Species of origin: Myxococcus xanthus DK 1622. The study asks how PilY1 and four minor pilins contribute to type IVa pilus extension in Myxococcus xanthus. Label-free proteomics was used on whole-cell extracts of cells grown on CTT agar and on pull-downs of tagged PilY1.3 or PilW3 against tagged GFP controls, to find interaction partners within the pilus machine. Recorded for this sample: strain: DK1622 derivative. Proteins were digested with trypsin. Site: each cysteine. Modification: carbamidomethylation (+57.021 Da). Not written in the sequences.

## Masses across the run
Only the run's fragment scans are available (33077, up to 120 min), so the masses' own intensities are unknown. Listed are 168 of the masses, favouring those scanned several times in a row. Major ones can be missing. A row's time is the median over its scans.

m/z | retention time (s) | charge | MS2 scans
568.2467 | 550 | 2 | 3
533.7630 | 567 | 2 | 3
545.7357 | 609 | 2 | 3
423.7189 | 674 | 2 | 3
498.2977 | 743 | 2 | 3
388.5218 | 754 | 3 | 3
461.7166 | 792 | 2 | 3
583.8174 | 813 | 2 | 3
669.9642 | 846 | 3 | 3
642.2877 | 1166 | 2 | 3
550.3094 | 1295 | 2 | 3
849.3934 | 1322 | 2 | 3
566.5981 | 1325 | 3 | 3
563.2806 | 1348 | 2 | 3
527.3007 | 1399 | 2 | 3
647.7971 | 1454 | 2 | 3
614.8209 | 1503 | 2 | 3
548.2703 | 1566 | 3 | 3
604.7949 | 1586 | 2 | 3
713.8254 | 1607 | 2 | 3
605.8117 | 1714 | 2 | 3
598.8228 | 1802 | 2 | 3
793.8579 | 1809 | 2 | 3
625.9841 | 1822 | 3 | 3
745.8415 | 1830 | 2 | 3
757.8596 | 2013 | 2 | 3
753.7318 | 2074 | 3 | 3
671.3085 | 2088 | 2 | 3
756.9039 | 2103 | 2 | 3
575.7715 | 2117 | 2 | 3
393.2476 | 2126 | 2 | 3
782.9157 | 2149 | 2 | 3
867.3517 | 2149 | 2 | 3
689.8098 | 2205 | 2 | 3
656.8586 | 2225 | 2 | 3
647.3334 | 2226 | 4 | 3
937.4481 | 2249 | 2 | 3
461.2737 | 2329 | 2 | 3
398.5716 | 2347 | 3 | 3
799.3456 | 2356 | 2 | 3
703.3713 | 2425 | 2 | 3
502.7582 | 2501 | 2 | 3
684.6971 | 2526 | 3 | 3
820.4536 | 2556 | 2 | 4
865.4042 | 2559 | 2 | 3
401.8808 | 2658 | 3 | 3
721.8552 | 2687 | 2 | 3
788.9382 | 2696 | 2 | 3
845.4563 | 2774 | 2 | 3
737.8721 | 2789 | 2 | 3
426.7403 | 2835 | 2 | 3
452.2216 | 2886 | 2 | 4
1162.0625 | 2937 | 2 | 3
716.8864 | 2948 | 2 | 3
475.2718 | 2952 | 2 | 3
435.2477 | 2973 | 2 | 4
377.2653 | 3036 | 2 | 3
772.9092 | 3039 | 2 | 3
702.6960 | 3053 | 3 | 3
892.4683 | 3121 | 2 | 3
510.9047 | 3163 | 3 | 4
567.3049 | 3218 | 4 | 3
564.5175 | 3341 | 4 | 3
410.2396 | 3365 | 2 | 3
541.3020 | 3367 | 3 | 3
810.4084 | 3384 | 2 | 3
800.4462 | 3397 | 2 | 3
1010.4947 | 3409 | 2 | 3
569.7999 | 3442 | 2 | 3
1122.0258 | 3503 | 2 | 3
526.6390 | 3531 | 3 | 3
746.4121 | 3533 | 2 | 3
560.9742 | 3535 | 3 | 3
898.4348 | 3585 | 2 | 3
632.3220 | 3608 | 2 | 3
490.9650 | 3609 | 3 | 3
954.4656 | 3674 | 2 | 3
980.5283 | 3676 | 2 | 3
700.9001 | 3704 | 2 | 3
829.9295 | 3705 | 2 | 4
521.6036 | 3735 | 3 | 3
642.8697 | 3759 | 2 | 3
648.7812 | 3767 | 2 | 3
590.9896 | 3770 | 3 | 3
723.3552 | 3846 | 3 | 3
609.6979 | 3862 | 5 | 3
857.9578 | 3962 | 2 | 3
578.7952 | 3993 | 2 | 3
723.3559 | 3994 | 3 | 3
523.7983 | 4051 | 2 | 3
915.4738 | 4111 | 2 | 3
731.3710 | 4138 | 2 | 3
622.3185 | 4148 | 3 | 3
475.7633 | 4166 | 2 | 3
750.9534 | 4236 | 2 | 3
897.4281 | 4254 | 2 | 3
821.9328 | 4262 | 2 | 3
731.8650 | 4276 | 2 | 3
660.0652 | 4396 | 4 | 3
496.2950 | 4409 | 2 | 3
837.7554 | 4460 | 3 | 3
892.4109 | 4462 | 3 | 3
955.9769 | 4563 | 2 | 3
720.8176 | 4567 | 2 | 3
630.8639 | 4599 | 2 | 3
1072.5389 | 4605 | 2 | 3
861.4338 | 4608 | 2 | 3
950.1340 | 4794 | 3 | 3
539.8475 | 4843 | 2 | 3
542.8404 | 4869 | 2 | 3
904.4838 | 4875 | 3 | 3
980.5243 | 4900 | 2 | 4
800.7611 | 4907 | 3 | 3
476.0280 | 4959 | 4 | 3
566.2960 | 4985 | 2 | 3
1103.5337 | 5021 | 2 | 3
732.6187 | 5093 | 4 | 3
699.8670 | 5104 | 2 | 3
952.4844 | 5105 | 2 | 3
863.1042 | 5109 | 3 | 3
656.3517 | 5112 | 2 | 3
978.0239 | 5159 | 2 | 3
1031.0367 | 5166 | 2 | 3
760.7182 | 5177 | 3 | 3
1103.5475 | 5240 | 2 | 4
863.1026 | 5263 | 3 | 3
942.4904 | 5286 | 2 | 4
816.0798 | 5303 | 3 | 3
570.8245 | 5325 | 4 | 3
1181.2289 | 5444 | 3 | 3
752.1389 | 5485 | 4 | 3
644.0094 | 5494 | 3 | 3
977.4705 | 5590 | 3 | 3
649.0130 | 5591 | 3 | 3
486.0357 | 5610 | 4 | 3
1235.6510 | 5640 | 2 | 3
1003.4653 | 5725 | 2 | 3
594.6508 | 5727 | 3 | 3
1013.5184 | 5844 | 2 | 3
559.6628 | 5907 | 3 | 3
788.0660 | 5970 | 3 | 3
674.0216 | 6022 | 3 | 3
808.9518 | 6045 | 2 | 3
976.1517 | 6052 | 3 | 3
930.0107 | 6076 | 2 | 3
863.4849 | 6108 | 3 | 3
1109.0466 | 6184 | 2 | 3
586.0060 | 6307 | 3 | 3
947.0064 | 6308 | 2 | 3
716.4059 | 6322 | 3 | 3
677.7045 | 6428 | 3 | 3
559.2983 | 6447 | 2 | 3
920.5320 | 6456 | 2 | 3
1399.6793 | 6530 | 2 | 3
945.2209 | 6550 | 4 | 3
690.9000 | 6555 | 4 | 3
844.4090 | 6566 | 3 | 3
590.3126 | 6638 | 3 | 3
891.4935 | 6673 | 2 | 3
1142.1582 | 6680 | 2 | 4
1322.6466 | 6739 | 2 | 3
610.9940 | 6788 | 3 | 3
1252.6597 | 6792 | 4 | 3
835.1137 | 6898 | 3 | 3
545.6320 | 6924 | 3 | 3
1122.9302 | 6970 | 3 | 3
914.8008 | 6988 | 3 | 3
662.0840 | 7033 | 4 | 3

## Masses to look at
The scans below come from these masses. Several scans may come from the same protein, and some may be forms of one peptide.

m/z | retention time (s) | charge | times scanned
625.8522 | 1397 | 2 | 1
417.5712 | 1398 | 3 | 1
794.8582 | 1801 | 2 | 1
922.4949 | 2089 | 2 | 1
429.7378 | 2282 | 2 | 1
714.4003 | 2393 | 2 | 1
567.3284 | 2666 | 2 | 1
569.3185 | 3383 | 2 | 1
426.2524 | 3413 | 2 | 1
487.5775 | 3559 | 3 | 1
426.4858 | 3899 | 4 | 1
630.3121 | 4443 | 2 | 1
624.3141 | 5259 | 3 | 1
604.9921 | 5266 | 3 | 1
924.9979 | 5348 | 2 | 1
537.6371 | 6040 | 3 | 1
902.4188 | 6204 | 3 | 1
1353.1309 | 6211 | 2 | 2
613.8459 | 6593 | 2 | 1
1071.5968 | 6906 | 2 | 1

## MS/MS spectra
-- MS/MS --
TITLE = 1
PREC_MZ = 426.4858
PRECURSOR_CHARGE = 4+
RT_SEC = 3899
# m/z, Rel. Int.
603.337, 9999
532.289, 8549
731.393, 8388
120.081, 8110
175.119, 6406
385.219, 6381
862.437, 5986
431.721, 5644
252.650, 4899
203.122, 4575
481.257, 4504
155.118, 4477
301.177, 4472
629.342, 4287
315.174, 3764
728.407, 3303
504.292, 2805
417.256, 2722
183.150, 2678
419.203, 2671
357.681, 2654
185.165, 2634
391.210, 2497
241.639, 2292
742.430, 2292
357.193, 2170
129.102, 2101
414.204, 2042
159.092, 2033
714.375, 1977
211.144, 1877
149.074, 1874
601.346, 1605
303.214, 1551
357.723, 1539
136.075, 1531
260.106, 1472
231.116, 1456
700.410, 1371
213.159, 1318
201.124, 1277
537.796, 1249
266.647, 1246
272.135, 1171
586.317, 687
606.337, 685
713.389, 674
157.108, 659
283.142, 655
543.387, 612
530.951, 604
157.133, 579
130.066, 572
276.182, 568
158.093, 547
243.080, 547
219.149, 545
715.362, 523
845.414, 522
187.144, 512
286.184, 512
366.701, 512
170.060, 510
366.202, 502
Best hit: LDRFPLVMQWNKR
Assignment confidence: 99%
Alternatives: none close
From: GTP-binding protein (MXAN_2694, Q1D8W2)
Fragment annotation: 603.34 [y4] | 532.29 [b4] | 731.39 [y5] | 120.08 [imm. F] | 175.12 [y1] | 385.22 [b3] | 862.44 [y6] | 431.72 [y6^2] | 203.12 [internal VM-28] | 481.26 [y7^2] | 629.34 [b5] | 315.17 [b5^2] | 504.29 [a4] | 417.26 [y3] | 183.15 [internal PL-28] | 419.20 [internal DRF] | 185.17 [internal LV-28] | 742.43 [b6] | 159.09 [imm. W] | 714.38 [y5-17] | 211.14 [internal PL] | 601.35 [a5] | 303.21 [y2] | 260.11 [internal MQ] | 231.12 [internal VM] | 213.16 [internal LV] | 201.12 [a2] | 537.80 [y8^2] | 266.65 [b4^2] | 272.14 [internal DR] | 586.32 [y9^2] | 157.11 [y1-18] | 158.09 [y1-17] | 845.41 [y6-17] | 286.18 [y2-17] | 366.20 [y5^2]

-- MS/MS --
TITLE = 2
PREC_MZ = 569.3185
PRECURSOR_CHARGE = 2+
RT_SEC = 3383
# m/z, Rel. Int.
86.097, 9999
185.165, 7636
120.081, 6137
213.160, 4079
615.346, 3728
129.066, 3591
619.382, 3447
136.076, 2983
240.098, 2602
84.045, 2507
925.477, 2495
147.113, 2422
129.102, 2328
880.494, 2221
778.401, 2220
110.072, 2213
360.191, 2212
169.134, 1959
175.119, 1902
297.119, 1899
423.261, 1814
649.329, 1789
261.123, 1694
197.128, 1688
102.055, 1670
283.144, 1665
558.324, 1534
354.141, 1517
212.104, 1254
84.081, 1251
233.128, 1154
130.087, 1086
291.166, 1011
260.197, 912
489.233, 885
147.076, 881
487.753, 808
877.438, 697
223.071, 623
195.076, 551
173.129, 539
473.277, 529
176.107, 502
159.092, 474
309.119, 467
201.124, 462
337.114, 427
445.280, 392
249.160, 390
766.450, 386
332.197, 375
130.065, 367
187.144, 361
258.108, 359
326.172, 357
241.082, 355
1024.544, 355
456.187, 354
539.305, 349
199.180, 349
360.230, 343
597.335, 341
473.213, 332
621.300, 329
Best hit: IVFYGPGLSGK
Assignment confidence: 99%
Alternatives: none close
From: GTP-binding protein (MXAN_2694, Q1D8W2)
Fragment annotation: 86.10 [imm. L/I] | 185.17 [a2] | 120.08 [imm. F] | 213.16 [b2] | 615.35 [y7] | 136.08 [imm. Y] | 925.48 [y9] | 147.11 [y1] | 129.10 [y1-18] | 558.32 [y6] | 212.10 [internal GPG] | 84.08 [imm. K-17] | 130.09 [y1-17] | 291.17 [y3] | 173.13 [internal LS-28] | 201.12 [internal LS] | 1024.54 [y10] | 360.23 [b3] | 597.34 [y7-18]

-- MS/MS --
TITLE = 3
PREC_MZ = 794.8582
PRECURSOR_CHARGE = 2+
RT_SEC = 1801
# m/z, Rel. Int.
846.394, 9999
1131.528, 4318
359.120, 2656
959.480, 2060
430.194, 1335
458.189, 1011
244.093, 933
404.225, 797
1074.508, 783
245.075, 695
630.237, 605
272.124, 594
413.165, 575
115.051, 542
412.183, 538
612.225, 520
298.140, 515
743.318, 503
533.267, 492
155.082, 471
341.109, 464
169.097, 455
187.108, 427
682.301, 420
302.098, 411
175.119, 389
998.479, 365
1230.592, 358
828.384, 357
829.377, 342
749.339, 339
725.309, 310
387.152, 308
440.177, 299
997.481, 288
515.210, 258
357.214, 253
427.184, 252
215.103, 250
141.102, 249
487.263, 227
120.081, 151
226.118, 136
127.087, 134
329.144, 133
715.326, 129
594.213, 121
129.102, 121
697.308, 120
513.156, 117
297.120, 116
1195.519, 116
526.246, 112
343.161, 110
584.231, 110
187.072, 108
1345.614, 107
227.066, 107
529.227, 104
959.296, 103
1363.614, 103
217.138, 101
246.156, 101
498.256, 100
Best hit: GGEDVGDIPSEEGTAR
Assignment confidence: 99%
Alternatives: none close
From: DUF1877 domain-containing protein (MXAN_1109, Q1DDA4)
Fragment annotation: 846.39 [y8] | 1131.53 [y11] | 359.12 [b4] | 959.48 [y9] | 430.19 [a5] | 458.19 [b5] | 244.09 [b3] | 404.23 [y4] | 1074.51 [y10] | 245.08 [internal ED] | 630.24 [b7] | 272.12 [internal DVG] | 115.05 [b2] | 612.23 [b7-18] | 743.32 [b8] | 533.27 [y5] | 341.11 [b4-18] | 187.11 [internal DV-28] | 302.10 [internal GED] | 175.12 [y1] | 1230.59 [y12] | 828.38 [y8-18] | 749.34 [y7] | 725.31 [b8-18] | 387.15 [internal DVGD] | 440.18 [b5-18] | 515.21 [b6] | 215.10 [internal DV] | 715.33 [a8] | 187.07 [internal GE] | 1345.61 [y13] | 227.07 [internal ED-18] | 246.16 [y2]

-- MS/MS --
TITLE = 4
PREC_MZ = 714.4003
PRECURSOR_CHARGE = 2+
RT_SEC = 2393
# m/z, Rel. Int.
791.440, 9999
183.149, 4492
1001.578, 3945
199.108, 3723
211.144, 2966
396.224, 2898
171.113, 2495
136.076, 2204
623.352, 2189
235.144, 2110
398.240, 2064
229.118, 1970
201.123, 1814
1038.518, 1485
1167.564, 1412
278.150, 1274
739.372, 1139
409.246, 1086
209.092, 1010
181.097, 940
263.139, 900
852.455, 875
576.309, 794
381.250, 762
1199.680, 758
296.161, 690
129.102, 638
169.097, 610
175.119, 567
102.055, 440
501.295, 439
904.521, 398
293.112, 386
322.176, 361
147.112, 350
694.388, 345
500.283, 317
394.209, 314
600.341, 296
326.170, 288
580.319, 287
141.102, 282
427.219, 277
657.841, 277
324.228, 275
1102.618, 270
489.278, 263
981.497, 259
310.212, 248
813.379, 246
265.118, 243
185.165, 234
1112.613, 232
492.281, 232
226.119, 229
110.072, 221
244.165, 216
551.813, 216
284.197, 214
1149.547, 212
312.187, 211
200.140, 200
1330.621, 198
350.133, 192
Best hit: VEPTPIPAPQPGPK
Assignment confidence: 99%
Alternatives: none close
From: GTP-binding protein (MXAN_2694, Q1D8W2)
Fragment annotation: 791.44 [y8] | 183.15 [internal PI-28] | 1001.58 [y10] | 199.11 [internal PT] | 211.14 [internal PI] | 396.22 [y8^2] | 171.11 [internal PT-28] | 623.35 [y6] | 398.24 [y4] | 229.12 [b2] | 201.12 [a2] | 278.15 [internal PTP-18] | 409.25 [internal PTPI] | 181.10 [internal PT-18] | 1199.68 [y12] | 296.16 [internal PTP] | 129.10 [y1-18] | 169.10 [internal PA] | 102.06 [imm. E] | 501.30 [y10^2] | 904.52 [y9] | 147.11 [y1] | 694.39 [y7] | 394.21 [internal PAPQ] | 600.34 [y12^2] | 326.17 [b3] | 141.10 [internal PA-28] | 427.22 [b4] | 1102.62 [y11] | 226.12 [internal PQ] | 244.17 [y2] | 551.81 [y11^2]
Probable co-eluting peptide: VYEGELYSGTGVR (2+, m/z 715.35): 175.12 [y1] | 263.14 [b2] | 489.28 [y5] | 576.31 [y6] | 739.37 [y7] | 852.46 [y8] | 981.50 [y9] | 1038.52 [y10] | 1167.56 [y11] | 1330.62 [y12]

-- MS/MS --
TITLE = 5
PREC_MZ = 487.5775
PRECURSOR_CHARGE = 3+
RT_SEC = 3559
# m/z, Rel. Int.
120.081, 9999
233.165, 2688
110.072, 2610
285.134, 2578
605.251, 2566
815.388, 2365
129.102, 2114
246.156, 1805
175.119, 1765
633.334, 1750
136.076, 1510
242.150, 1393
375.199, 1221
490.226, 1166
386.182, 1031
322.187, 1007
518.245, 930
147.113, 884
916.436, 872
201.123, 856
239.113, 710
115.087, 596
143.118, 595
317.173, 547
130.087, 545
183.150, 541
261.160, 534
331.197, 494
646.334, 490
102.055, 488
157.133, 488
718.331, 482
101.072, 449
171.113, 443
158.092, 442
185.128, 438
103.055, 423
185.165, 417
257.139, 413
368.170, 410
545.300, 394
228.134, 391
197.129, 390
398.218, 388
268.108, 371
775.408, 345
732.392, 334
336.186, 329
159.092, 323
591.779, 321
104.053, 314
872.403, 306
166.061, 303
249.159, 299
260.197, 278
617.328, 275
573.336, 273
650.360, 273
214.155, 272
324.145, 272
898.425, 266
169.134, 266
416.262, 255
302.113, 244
Best hit: FLFHTPIDDEAR
Assignment confidence: 99%
Alternatives: none close
From: Cytochrome P450 family protein (MXAN_0683, Q1DEH2)
Fragment annotation: 120.08 [imm. F] | 233.17 [a2] | 110.07 [imm. H] | 285.13 [internal FH] | 605.25 [y5] | 815.39 [y7] | 246.16 [y2] | 175.12 [y1] | 375.20 [y3] | 490.23 [y4] | 386.18 [internal FHT] | 518.25 [y9-18^2] | 916.44 [y8] | 239.11 [internal HT] | 261.16 [b2] | 646.33 [b5] | 102.06 [imm. E] | 718.33 [y6] | 158.09 [y1-17] | 257.14 [internal FH-28] | 368.17 [internal FHT-18] | 398.22 [internal LFH] | 591.78 [y10-18^2] | 898.43 [y8-18]

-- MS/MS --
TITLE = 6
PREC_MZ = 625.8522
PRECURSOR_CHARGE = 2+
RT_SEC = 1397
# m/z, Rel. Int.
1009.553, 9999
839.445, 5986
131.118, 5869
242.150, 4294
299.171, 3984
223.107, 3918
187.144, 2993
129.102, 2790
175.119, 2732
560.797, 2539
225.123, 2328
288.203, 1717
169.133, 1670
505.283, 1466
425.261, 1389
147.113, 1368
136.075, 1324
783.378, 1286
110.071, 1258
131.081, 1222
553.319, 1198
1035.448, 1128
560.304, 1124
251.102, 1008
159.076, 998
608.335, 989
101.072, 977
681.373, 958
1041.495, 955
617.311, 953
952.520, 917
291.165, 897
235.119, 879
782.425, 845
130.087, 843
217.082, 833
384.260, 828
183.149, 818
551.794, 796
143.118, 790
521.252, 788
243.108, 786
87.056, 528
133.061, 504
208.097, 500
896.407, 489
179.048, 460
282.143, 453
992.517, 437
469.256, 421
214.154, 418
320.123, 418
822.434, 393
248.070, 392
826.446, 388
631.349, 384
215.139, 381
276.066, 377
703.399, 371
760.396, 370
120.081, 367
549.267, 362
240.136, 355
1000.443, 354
Best hit: LQGLGTQQHLR
Assignment confidence: 99%
Alternatives: none close
From: GTP-binding protein (MXAN_2694, Q1D8W2)
Fragment annotation: 1009.55 [y9] | 839.45 [y7] | 242.15 [b2] | 299.17 [b3] | 175.12 [y1] | 560.80 [y10-17^2] | 225.12 [b2-17] | 288.20 [y2] | 505.28 [y9^2] | 425.26 [y3] | 110.07 [imm. H] | 131.08 [internal GT-28] | 553.32 [y4] | 560.30 [y10-18^2] | 159.08 [internal GT] | 101.07 [imm. Q] | 681.37 [y5] | 782.43 [y6] | 282.14 [b3-17] | 992.52 [y9-17] | 214.15 [a2] | 826.45 [b8]

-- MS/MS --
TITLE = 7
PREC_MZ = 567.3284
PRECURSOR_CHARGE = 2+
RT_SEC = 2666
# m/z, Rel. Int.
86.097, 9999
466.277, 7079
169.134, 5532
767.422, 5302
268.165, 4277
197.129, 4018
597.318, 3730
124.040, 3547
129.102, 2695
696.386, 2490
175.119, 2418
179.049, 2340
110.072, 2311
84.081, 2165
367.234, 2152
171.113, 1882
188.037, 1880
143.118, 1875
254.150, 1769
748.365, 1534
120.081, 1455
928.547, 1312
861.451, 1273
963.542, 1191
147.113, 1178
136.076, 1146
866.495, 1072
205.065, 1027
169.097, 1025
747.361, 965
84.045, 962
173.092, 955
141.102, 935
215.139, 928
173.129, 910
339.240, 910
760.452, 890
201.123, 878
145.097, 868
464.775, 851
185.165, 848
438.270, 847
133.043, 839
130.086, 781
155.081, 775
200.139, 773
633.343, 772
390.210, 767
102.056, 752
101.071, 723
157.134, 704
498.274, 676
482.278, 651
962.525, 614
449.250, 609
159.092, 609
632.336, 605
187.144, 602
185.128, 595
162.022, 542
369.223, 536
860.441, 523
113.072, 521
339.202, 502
Best hit: VAPVAVMPPPR
Assignment confidence: 99%
Alternatives: none close
From: GTP-binding protein (MXAN_2694, Q1D8W2)
Fragment annotation: 466.28 [y4] | 767.42 [y7] | 268.17 [b3] | 597.32 [y5] | 696.39 [y6] | 175.12 [y1] | 367.23 [b4] | 171.11 [b2] | 143.12 [a2] | 963.54 [y9] | 866.50 [y8] | 339.24 [a4] | 438.27 [b5] | 498.27 [internal PVAVM] | 482.28 [y9^2] | 449.25 [y4-17] | 369.22 [y3] | 339.20 [internal APVA]

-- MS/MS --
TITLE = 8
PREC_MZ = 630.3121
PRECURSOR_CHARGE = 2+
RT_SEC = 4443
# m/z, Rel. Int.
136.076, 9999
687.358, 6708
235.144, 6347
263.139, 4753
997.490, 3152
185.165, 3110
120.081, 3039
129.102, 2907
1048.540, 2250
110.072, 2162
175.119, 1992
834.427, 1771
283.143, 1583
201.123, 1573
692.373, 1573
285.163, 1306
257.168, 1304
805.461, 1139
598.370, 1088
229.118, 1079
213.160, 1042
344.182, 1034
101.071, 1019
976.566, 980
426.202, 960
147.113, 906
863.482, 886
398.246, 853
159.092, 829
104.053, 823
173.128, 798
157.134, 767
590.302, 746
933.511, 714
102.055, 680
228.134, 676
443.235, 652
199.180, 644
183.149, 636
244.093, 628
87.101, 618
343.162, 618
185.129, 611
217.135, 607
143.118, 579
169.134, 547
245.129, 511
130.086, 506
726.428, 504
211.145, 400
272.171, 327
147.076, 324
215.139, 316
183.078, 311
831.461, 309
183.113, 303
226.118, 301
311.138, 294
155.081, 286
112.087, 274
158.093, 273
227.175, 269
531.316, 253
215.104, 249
Best hit: YVYFPFGGGPR
Assignment confidence: 99%
Alternatives: none close
From: Cytochrome P450 family protein (MXAN_0683, Q1DEH2)
Fragment annotation: 136.08 [imm. Y] | 687.36 [y7] | 235.14 [a2] | 263.14 [b2] | 997.49 [y9] | 120.08 [imm. F] | 175.12 [y1] | 834.43 [y8] | 283.14 [internal YF-28] | 344.18 [y7^2] | 426.20 [b3] | 590.30 [y6] | 443.24 [y5] | 245.13 [b2-18] | 272.17 [y2] | 311.14 [internal YF] | 155.08 [internal GP] | 112.09 [imm. R-17] | 158.09 [y1-17]

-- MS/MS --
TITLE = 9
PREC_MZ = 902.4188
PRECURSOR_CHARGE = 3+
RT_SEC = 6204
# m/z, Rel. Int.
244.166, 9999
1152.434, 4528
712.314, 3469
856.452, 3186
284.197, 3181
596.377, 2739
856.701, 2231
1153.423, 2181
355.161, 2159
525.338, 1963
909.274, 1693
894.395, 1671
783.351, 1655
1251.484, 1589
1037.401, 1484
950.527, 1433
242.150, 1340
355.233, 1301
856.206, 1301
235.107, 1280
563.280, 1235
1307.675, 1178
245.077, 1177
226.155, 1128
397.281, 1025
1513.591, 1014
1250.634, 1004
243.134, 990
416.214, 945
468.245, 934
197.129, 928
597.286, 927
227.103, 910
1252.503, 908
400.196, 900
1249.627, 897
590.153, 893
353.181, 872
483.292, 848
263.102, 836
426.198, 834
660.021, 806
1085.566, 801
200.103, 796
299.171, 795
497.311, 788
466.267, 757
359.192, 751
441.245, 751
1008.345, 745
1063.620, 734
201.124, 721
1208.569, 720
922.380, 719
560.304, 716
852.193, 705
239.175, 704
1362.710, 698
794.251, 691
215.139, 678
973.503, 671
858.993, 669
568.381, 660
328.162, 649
Best hit: VALLQAPEQLEDFVDDDEDFGDPK
Assignment confidence: 99%
Alternatives: none close
From: DUF1877 domain-containing protein (MXAN_1109, Q1DDA4)
Fragment annotation: 244.17 [y2] | 1152.43 [y10] | 712.31 [internal PEQLED] | 284.20 [b3] | 596.38 [b6] | 355.16 [internal PEQ] | 525.34 [b5] | 1251.48 [y11] | 1037.40 [y9] | 950.53 [b9] | 355.23 [internal LLQ] | 563.28 [y5] | 1307.68 [b12] | 226.16 [y2-18] | 397.28 [b4] | 1513.59 [y13] | 416.21 [y4] | 468.25 [internal PEQL] | 597.29 [internal PEQLE] | 426.20 [internal QAPE] | 359.19 [y3] | 1063.62 [b10] | 922.38 [y8] | 568.38 [a6]

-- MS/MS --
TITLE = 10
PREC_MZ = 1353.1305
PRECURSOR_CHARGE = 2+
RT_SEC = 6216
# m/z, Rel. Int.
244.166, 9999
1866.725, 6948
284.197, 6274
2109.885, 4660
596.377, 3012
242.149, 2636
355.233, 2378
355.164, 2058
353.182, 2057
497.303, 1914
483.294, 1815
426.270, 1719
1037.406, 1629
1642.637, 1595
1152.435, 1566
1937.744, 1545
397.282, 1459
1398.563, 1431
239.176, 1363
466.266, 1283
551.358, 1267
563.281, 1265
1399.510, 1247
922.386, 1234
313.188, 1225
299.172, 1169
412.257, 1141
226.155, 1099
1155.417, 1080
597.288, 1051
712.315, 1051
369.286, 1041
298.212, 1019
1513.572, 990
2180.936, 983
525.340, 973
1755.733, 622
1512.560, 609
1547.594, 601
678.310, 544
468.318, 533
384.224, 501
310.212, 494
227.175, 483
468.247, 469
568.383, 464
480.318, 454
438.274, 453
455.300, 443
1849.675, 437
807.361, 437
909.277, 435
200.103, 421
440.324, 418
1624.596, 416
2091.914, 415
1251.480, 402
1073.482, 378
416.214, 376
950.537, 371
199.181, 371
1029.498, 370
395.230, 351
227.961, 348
The same neutral mass as scan 9, in a different charge state and at about the same time. The peaks in common include scan 9's b6, b9, y2, y4, y5, y8, y9 and y10.
Best hit: VALLQAPEQLEDFVDDDEDFGDPK
Assignment confidence: 99%
Alternatives: none close
From: DUF1877 domain-containing protein (MXAN_1109, Q1DDA4)
Fragment annotation: 244.17 [y2] | 284.20 [b3] | 2109.89 [y18] | 596.38 [b6] | 242.15 [internal LQ] | 355.23 [internal LLQ] | 355.16 [internal PEQ] | 426.27 [internal ALLQ] | 1037.41 [y9] | 1642.64 [y14] | 1152.44 [y10] | 397.28 [b4] | 1398.56 [y12] | 563.28 [y5] | 922.39 [y8] | 313.19 [internal LQA] | 226.16 [y2-18] | 597.29 [internal PEQLE] | 712.32 [internal PEQLED] | 369.29 [a4] | 298.21 [internal ALL] | 2180.94 [y19] | 525.34 [b5] | 1755.73 [y15] | 678.31 [y6] | 227.18 [internal LL] | 468.25 [internal PEQL] | 568.38 [a6] | 807.36 [y7] | 200.10 [internal QA] | 416.21 [y4] | 950.54 [b9] | 199.18 [internal LL-28]

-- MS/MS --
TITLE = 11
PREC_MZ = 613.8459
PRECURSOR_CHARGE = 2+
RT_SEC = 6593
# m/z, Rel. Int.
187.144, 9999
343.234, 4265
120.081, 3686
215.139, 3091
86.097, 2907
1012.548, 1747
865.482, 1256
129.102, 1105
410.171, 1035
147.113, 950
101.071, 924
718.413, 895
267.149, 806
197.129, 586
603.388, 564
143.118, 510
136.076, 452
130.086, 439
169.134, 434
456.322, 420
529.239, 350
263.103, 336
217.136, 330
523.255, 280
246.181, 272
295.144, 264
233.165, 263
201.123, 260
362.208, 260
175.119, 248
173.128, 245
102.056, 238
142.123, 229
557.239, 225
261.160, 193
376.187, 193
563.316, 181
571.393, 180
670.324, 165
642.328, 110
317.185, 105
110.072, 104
Best hit: TLFFDFLPVK
Assignment confidence: 99%
Alternatives: none close
From: GTP-binding protein (MXAN_2694, Q1D8W2)
Fragment annotation: 187.14 [a2] | 343.23 [y3] | 120.08 [imm. F] | 215.14 [b2] | 86.10 [imm. L/I] | 1012.55 [y8] | 865.48 [y7] | 129.10 [y1-18] | 410.17 [internal FFD] | 147.11 [y1] | 718.41 [y6] | 267.15 [internal FF-28] | 197.13 [b2-18] | 603.39 [y5] | 130.09 [y1-17] | 456.32 [y4] | 263.10 [internal FD] | 523.26 [internal LFFD] | 246.18 [y2] | 295.14 [internal FF] | 233.17 [internal LF-28] | 362.21 [b3] | 557.24 [internal FFDF] | 261.16 [internal LF] | 376.19 [internal DFL] | 563.32 [y9^2]

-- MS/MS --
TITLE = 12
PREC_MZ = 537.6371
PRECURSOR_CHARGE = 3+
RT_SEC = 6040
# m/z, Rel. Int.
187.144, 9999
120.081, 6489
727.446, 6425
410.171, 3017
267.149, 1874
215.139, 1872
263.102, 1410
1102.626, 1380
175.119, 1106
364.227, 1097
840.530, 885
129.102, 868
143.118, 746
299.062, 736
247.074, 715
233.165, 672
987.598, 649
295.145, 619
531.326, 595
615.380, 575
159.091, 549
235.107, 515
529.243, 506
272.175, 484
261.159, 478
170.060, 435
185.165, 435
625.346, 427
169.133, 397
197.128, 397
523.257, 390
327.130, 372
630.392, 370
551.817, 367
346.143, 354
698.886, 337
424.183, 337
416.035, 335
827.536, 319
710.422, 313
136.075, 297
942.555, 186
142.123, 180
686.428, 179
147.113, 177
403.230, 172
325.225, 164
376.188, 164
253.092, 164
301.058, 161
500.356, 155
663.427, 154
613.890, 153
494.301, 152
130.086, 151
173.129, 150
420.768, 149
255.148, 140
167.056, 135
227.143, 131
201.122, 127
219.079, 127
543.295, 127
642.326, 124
Compared with scan 11, the neutral mass is about 384.21 Da heavier. Recurring here: scan 11's b2. Moved by the same mass: that scan's y1 to 531.33 (y4 here), y2 to 630.39 (y5 here), y3 to 727.45 (y6 here), y4 to 840.53 (y7 here), y5 to 987.60 (y8 here).
Best hit: TLFFDFLPVKVER
Assignment confidence: 99%
Alternatives: none close
From: GTP-binding protein (MXAN_2694, Q1D8W2)
Fragment annotation: 187.14 [a2] | 120.08 [imm. F] | 727.45 [y6] | 410.17 [internal FFD] | 267.15 [internal FF-28] | 215.14 [b2] | 263.10 [internal FD] | 1102.63 [y9] | 175.12 [y1] | 364.23 [y6^2] | 840.53 [y7] | 233.17 [internal LF-28] | 987.60 [y8] | 295.15 [internal FF] | 531.33 [y4] | 235.11 [internal FD-28] | 261.16 [internal LF] | 625.35 [y10^2] | 197.13 [b2-18] | 523.26 [internal LFFD] | 630.39 [y5] | 551.82 [y9^2] | 698.89 [y11^2] | 710.42 [y6-17] | 403.23 [y3] | 325.23 [internal PVK] | 376.19 [internal DFL] | 494.30 [y8^2] | 420.77 [y7^2]

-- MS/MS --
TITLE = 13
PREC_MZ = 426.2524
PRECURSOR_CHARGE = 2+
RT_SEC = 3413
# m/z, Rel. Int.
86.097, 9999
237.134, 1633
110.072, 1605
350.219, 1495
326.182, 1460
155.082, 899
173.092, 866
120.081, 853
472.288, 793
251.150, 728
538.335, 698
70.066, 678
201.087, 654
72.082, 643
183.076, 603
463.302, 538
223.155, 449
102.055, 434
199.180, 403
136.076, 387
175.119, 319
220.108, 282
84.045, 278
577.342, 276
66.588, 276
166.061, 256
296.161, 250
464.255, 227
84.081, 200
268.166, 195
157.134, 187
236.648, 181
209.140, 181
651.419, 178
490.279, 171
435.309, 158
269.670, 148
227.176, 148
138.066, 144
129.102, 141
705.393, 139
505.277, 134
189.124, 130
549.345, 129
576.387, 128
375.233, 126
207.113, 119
Best hit: EALLVHIG
Assignment confidence: 98%
Alternatives: none close
From: DUF1877 domain-containing protein (MXAN_1109, Q1DDA4)
Fragment annotation: 86.10 [imm. L/I] | 237.13 [internal VH] | 110.07 [imm. H] | 350.22 [internal LVH] | 326.18 [y3] | 173.09 [a2] | 251.15 [internal HI] | 538.34 [y5] | 201.09 [b2] | 72.08 [imm. V] | 183.08 [b2-18] | 463.30 [internal LLVH] | 223.16 [internal HI-28] | 102.06 [a1] | 199.18 [internal LL-28] | 84.05 [imm. E-18] | 296.16 [b3-18] | 209.14 [internal VH-28] | 651.42 [y6] | 269.67 [y5^2] | 227.18 [internal LL] | 189.12 [y2]

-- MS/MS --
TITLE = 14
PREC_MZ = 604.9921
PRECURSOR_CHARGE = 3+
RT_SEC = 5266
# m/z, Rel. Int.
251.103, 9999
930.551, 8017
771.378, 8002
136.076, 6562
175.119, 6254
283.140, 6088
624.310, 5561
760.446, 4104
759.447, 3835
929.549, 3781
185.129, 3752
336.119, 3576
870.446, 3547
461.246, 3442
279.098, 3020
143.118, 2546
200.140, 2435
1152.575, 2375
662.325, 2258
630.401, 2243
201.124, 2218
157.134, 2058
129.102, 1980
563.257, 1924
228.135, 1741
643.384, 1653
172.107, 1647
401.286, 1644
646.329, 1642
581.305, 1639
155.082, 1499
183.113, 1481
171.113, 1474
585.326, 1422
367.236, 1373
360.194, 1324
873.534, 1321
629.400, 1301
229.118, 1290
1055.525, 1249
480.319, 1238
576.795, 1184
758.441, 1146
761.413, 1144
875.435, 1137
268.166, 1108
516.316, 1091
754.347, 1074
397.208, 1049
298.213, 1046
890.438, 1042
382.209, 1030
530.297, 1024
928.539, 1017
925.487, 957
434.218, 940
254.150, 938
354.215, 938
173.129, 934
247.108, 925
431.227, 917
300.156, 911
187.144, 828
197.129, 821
Best hit: LALYTVPGQVFYNATR
Assignment confidence: 99%
Alternatives: none close
From: GTP-binding protein (MXAN_2694, Q1D8W2)
Fragment annotation: 771.38 [y6] | 136.08 [imm. Y] | 175.12 [y1] | 283.14 [internal PGQ] | 624.31 [y5] | 185.13 [b2] | 870.45 [y7] | 461.25 [y4] | 1152.58 [y10] | 157.13 [a2] | 643.38 [b6-18] | 1055.53 [y9] | 576.80 [y10^2] | 758.44 [b7] | 754.35 [y6-17] | 298.21 [b3] | 382.21 [internal VPGQ] | 254.15 [internal VPG]
Probable co-eluting peptide: DYGLELDLLR (2+, m/z 603.82): 279.10 [b2] | 336.12 [b3] | 401.29 [y3] | 516.32 [y4] | 629.40 [y5] | 928.54 [y8]

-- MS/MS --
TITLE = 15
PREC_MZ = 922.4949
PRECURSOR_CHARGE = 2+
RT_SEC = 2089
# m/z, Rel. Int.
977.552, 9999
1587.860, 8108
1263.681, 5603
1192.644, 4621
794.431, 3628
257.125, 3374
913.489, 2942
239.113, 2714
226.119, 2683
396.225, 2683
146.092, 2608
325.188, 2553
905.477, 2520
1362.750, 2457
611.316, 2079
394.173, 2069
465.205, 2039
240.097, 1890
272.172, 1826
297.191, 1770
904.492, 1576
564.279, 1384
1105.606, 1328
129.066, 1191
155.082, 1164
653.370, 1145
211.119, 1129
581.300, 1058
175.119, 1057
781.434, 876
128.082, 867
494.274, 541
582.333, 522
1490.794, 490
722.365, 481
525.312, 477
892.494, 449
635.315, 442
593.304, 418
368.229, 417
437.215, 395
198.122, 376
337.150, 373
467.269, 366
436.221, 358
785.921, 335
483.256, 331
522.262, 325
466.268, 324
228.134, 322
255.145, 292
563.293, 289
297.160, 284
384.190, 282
Best hit: QQPGAVASQPVQAGGPVPR
Assignment confidence: 99%
Alternatives: none close
From: GTP-binding protein (MXAN_2694, Q1D8W2)
Fragment annotation: 977.55 [y10] | 1587.86 [y17] | 1263.68 [y13] | 1192.64 [y12] | 794.43 [y17^2] | 257.13 [b2] | 913.49 [precursor-18^2] | 239.11 [b2-18] | 226.12 [internal QP] | 396.23 [internal PVQA] | 325.19 [internal QPV] | 1362.75 [y14] | 394.17 [b4-17] | 465.21 [b5-17] | 240.10 [b2-17] | 272.17 [y2] | 564.28 [b6-17] | 1105.61 [y11] | 129.07 [internal GA] | 155.08 [internal PG] | 653.37 [y7] | 581.30 [b6] | 175.12 [y1] | 781.43 [y8] | 582.33 [y6] | 1490.79 [y16] | 525.31 [y5] | 635.32 [b7-17] | 198.12 [internal QP-28] | 337.15 [b3-17] | 785.92 [y17-17^2] | 483.26 [internal PGAVAS] | 228.13 [internal VQ] | 255.15 [y2-17] | 563.29 [b6-18] | 384.19 [internal ASQP]

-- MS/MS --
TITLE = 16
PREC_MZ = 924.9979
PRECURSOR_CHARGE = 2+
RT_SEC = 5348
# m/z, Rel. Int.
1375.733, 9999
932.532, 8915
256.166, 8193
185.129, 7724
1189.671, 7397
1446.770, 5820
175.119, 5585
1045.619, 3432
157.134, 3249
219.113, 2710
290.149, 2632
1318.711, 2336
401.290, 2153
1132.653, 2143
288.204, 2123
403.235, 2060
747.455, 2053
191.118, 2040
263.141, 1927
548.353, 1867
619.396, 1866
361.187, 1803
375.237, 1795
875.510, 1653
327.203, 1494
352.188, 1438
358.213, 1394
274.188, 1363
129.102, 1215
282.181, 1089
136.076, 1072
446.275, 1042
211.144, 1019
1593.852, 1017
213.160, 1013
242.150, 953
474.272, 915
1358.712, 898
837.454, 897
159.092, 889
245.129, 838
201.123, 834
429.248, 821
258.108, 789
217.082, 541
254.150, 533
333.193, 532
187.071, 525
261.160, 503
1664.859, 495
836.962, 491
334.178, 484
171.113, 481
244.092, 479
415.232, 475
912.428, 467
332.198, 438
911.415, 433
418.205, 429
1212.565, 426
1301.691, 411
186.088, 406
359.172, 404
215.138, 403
Best hit: ALAFAGEGSLGQQAFLLR
Assignment confidence: 99%
Alternatives: none close
From: GTP-binding protein (MXAN_2694, Q1D8W2)
Fragment annotation: 1375.73 [y13] | 932.53 [y8] | 256.17 [b3] | 185.13 [b2] | 1189.67 [y11] | 1446.77 [y14] | 175.12 [y1] | 1045.62 [y9] | 157.13 [a2] | 219.11 [internal AF] | 290.15 [internal AFA] | 1318.71 [y12] | 401.29 [y3] | 1132.65 [y10] | 288.20 [y2] | 403.24 [b4] | 747.46 [y6] | 191.12 [internal AF-28] | 548.35 [y4] | 619.40 [y5] | 375.24 [a4] | 875.51 [y7] | 446.28 [a5] | 1593.85 [y15] | 474.27 [b5] | 1358.71 [y13-17] | 201.12 [internal SL] | 258.11 [internal AGE] | 187.07 [internal GE] | 261.16 [internal FL] | 1664.86 [y16] | 171.11 [internal LG] | 244.09 [internal GEG] | 332.20 [internal LAF] | 1301.69 [y12-17] | 186.09 [internal GQ]

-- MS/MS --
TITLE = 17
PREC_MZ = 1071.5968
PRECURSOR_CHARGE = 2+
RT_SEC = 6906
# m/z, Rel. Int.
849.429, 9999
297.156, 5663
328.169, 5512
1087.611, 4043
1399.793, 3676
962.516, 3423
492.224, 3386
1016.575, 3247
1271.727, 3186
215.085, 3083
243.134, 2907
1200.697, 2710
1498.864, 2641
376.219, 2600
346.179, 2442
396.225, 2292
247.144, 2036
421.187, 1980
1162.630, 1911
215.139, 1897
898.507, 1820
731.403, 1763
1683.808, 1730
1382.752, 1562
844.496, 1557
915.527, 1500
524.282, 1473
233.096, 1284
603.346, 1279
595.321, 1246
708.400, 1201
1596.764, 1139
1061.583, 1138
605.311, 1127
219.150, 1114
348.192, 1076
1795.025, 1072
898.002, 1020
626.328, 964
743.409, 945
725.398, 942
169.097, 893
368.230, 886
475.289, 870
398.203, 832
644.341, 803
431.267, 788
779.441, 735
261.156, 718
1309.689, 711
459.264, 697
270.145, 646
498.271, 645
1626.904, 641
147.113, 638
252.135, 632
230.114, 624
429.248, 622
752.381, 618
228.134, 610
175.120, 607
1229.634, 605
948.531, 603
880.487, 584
Best hit: VFTPAQVQALATALQQVTQK
Assignment confidence: 99%
Alternatives: none close
From: DUF1877 domain-containing protein (MXAN_1109, Q1DDA4)
Fragment annotation: 297.16 [internal PAQ] | 1087.61 [y10] | 1399.79 [y13] | 1016.58 [y9] | 1271.73 [y12] | 1200.70 [y11] | 1498.86 [y14] | 376.22 [y3] | 396.23 [internal PAQV] | 247.14 [b2] | 898.51 [y8-17] | 731.40 [y6] | 844.50 [y7] | 915.53 [y8] | 524.28 [internal PAQVQ] | 603.35 [y5] | 595.32 [internal PAQVQA] | 219.15 [a2] | 348.19 [b3] | 898.00 [y17^2] | 626.33 [b6-18] | 743.41 [b7] | 725.40 [b7-18] | 169.10 [internal PA] | 475.29 [y4] | 398.20 [internal TPAQ] | 644.34 [b6] | 270.15 [internal TPA] | 498.27 [b5-18] | 147.11 [y1] | 252.14 [internal TPA-18] | 230.11 [internal TQ] | 228.13 [internal QV] | 948.53 [y18^2]
Probable co-eluting peptide: MTLLSGDDFTVLPFIACGGK (2+, m/z 1071.53): 233.10 [b2] | 261.16 [y3] | 346.18 [b3] | 421.19 [y4] | 459.26 [b4] | 492.22 [y5] | 605.31 [y6] | 752.38 [y7] | 849.43 [y8] | 962.52 [y9] | 1061.58 [y10] | 1162.63 [y11] | 1596.76 [y15] | 1683.81 [y16]

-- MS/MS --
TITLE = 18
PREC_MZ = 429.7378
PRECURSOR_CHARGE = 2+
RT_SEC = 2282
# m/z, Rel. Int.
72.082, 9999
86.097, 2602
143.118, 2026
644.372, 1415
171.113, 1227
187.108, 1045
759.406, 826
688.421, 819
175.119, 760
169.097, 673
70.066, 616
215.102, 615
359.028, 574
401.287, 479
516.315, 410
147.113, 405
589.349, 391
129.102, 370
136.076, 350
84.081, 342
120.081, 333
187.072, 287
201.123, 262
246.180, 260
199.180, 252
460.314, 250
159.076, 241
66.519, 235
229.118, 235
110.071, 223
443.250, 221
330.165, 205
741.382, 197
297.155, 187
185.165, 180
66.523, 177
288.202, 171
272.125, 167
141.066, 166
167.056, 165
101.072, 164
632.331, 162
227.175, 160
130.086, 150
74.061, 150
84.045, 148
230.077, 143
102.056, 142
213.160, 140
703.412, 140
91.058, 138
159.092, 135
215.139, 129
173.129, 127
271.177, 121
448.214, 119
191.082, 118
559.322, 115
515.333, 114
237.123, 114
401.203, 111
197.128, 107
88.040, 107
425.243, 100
Best hit: VDGADLLR
Assignment confidence: 99%
Alternatives: none close
From: GTP-binding protein (MXAN_2694, Q1D8W2)
Fragment annotation: 72.08 [imm. V] | 86.10 [imm. L/I] | 644.37 [y6] | 187.11 [a2] | 759.41 [y7] | 175.12 [y1] | 215.10 [b2] | 401.29 [y3] | 516.32 [y4] | 187.07 [internal AD] | 201.12 [internal DL-28] | 199.18 [internal LL-28] | 159.08 [internal AD-28] | 229.12 [internal DL] | 741.38 [y7-18] | 288.20 [y2] | 272.13 [b3] | 227.18 [internal LL] | 271.18 [y2-17] | 88.04 [imm. D]

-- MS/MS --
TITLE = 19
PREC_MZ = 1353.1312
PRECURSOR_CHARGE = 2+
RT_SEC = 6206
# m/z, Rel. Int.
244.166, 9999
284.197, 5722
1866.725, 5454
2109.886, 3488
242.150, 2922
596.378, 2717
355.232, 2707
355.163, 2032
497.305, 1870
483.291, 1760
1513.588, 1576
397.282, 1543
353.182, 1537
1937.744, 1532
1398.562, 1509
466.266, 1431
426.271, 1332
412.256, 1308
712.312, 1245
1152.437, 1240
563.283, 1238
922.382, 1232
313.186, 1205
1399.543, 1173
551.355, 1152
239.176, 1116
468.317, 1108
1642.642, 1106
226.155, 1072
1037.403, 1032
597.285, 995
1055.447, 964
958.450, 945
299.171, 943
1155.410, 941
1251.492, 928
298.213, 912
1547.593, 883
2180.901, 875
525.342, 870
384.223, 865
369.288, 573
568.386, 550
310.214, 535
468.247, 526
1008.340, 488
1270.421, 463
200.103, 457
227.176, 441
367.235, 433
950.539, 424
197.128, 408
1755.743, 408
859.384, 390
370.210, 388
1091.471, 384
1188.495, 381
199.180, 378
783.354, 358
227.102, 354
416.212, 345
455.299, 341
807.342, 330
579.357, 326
The same precursor as scan 10 and at about the same time. Shared peaks include scan 10's y8, y9, y10, y12, y14, y15, y18 and y19.
Best hit: VALLQAPEQLEDFVDDDEDFGDPK
Assignment confidence: 99%
Alternatives: none close
From: DUF1877 domain-containing protein (MXAN_1109, Q1DDA4)
Fragment annotation: 244.17 [y2] | 284.20 [b3] | 1866.73 [y16-17] | 2109.89 [y18] | 242.15 [internal LQ] | 596.38 [b6] | 355.23 [internal LLQ] | 355.16 [internal PEQ] | 1513.59 [y13] | 397.28 [b4] | 1398.56 [y12] | 426.27 [internal ALLQ] | 712.31 [internal PEQLED] | 1152.44 [y10] | 563.28 [y5] | 922.38 [y8] | 313.19 [internal LQA] | 1642.64 [y14] | 226.16 [y2-18] | 1037.40 [y9] | 597.29 [internal PEQLE] | 1055.45 [y18^2] | 1251.49 [y11] | 298.21 [internal ALL] | 2180.90 [y19] | 525.34 [b5] | 369.29 [a4] | 568.39 [a6] | 468.25 [internal PEQL] | 200.10 [internal QA] | 227.18 [internal LL] | 950.54 [b9] | 1755.74 [y15] | 199.18 [internal LL-28] | 227.10 [internal PE] | 416.21 [y4] | 807.34 [y7] | 579.36 [b6-17]

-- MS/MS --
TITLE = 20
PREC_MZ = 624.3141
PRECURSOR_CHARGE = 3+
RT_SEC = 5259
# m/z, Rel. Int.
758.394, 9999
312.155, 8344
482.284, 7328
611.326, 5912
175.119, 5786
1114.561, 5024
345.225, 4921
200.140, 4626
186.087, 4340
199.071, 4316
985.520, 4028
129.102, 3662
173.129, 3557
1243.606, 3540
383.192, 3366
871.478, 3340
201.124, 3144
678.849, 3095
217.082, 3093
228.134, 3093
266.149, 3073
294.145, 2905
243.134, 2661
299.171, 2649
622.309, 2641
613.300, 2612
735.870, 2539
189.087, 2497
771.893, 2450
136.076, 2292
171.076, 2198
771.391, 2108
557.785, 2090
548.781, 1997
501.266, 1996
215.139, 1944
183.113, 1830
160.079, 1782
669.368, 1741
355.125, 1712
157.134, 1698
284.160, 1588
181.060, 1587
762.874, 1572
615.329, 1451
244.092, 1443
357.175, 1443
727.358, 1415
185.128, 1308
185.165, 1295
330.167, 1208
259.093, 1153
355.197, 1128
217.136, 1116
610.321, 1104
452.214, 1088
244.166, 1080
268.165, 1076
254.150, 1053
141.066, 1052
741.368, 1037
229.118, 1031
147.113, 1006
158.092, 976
Best hit: ESLANLEENLFEHGIR
Assignment confidence: 99%
Alternatives: none close
From: GTP-binding protein (MXAN_2694, Q1D8W2)
Fragment annotation: 758.39 [y6] | 312.16 [b3-18] | 482.28 [y4] | 611.33 [y5] | 175.12 [y1] | 1114.56 [y9] | 345.23 [y3] | 200.14 [internal NL-28] | 186.09 [internal AN] | 199.07 [b2-18] | 985.52 [y8] | 173.13 [internal SL-28] | 1243.61 [y10] | 383.19 [b4-18] | 871.48 [y7] | 201.12 [internal SL] | 678.85 [y11^2] | 217.08 [b2] | 228.13 [internal NL] | 243.13 [internal LE] | 299.17 [internal LAN] | 622.31 [y10^2] | 613.30 [y10-18^2] | 735.87 [y12^2] | 189.09 [a2] | 771.89 [y13^2 M+1] | 771.39 [y13^2] | 557.79 [y9^2] | 548.78 [y9-18^2] | 215.14 [internal LE-28] | 183.11 [internal SL-18] | 157.13 [internal LA-28] | 762.87 [y13-17^2] | 244.09 [internal EN] | 357.18 [internal NLE] | 727.36 [y12-17^2] | 185.13 [internal LA] | 330.17 [b3] | 259.09 [internal EE] | 610.32 [b6-18] | 741.37 [y6-17] | 158.09 [y1-17]

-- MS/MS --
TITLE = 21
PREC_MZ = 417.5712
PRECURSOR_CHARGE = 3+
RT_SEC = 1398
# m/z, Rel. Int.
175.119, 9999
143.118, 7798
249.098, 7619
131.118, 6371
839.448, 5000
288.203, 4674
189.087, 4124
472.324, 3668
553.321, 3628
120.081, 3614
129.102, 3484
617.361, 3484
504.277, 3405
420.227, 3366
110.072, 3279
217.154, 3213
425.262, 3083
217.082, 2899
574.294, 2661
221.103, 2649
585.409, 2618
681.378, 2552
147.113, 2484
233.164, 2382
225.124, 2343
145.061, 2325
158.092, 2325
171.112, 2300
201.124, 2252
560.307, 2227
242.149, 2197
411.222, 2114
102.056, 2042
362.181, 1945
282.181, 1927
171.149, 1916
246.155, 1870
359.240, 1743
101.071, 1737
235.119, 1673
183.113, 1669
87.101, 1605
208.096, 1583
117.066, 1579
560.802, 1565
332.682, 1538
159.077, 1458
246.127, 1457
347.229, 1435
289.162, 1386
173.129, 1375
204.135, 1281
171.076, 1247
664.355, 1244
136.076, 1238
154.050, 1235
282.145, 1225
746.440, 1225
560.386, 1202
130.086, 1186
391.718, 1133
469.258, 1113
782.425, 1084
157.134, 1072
The same neutral mass as scan 6, in a different charge state and at about the same time. The peaks in common include scan 6's b2, y1, y2, y3, y4, y5, y6 and y7.
Best hit: LQGLGTQQHLR
Assignment confidence: 99%
Alternatives: none close
From: GTP-binding protein (MXAN_2694, Q1D8W2)
Fragment annotation: 175.12 [y1] | 839.45 [y7] | 288.20 [y2] | 553.32 [y4] | 420.23 [y7^2] | 110.07 [imm. H] | 425.26 [y3] | 681.38 [y5] | 225.12 [b2-17] | 158.09 [y1-17] | 560.31 [y10-18^2] | 242.15 [b2] | 411.22 [y7-18^2] | 101.07 [imm. Q] | 560.80 [y10-17^2] | 332.68 [y5-17^2] | 664.36 [y5-17] | 282.15 [b3-17] | 391.72 [y6^2] | 782.43 [y6]

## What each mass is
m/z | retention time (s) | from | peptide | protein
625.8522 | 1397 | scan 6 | LQGLGTQQHLR | GTP-binding protein (Q1D8W2)
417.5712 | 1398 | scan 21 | LQGLGTQQHLR | GTP-binding protein (Q1D8W2)
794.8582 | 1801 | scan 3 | GGEDVGDIPSEEGTAR | DUF1877 domain-containing protein (Q1DDA4)
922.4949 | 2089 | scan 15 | QQPGAVASQPVQAGGPVPR | GTP-binding protein (Q1D8W2)
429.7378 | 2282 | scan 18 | VDGADLLR | GTP-binding protein (Q1D8W2)
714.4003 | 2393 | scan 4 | VEPTPIPAPQPGPK | GTP-binding protein (Q1D8W2)
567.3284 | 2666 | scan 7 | VAPVAVMPPPR | GTP-binding protein (Q1D8W2)
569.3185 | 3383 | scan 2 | IVFYGPGLSGK | GTP-binding protein (Q1D8W2)
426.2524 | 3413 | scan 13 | EALLVHIG | DUF1877 domain-containing protein (Q1DDA4)
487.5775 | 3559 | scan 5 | FLFHTPIDDEAR | Cytochrome P450 family protein (Q1DEH2)
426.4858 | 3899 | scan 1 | LDRFPLVMQWNKR | GTP-binding protein (Q1D8W2)
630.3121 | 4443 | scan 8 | YVYFPFGGGPR | Cytochrome P450 family protein (Q1DEH2)
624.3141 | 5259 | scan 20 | ESLANLEENLFEHGIR | GTP-binding protein (Q1D8W2)
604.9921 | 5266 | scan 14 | LALYTVPGQVFYNATR | GTP-binding protein (Q1D8W2)
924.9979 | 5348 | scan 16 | ALAFAGEGSLGQQAFLLR | GTP-binding protein (Q1D8W2)
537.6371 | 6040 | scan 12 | TLFFDFLPVKVER | GTP-binding protein (Q1D8W2)
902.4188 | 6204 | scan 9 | VALLQAPEQLEDFVDDDEDFGDPK | DUF1877 domain-containing protein (Q1DDA4)
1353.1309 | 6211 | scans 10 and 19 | VALLQAPEQLEDFVDDDEDFGDPK | DUF1877 domain-containing protein (Q1DDA4)
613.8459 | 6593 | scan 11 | TLFFDFLPVK | GTP-binding protein (Q1D8W2)
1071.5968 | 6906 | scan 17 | VFTPAQVQALATALQQVTQK | DUF1877 domain-containing protein (Q1DDA4)

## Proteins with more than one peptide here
- Scans 1, 2, 4, 6, 7, 11, 12, 14, 15, 16, 18, 20 and 21: 12 peptides of GTP-binding protein (MXAN_2694, Q1D8W2). These scans cover residues 15-25, 54-66, 74-89, 115-143, 223-266 and 309-345 of its 372 residues.
- Scans 3, 9, 10, 13, 17 and 19: 4 peptides of DUF1877 domain-containing protein (MXAN_1109, Q1DDA4). These scans cover residues 16-39, 76-111 and 164-171 of its 171 residues.
- Scans 5 and 8: 2 peptides of Cytochrome P450 family protein (MXAN_0683, Q1DEH2). These scans cover residues 169-180 and 389-399 of its 467 residues.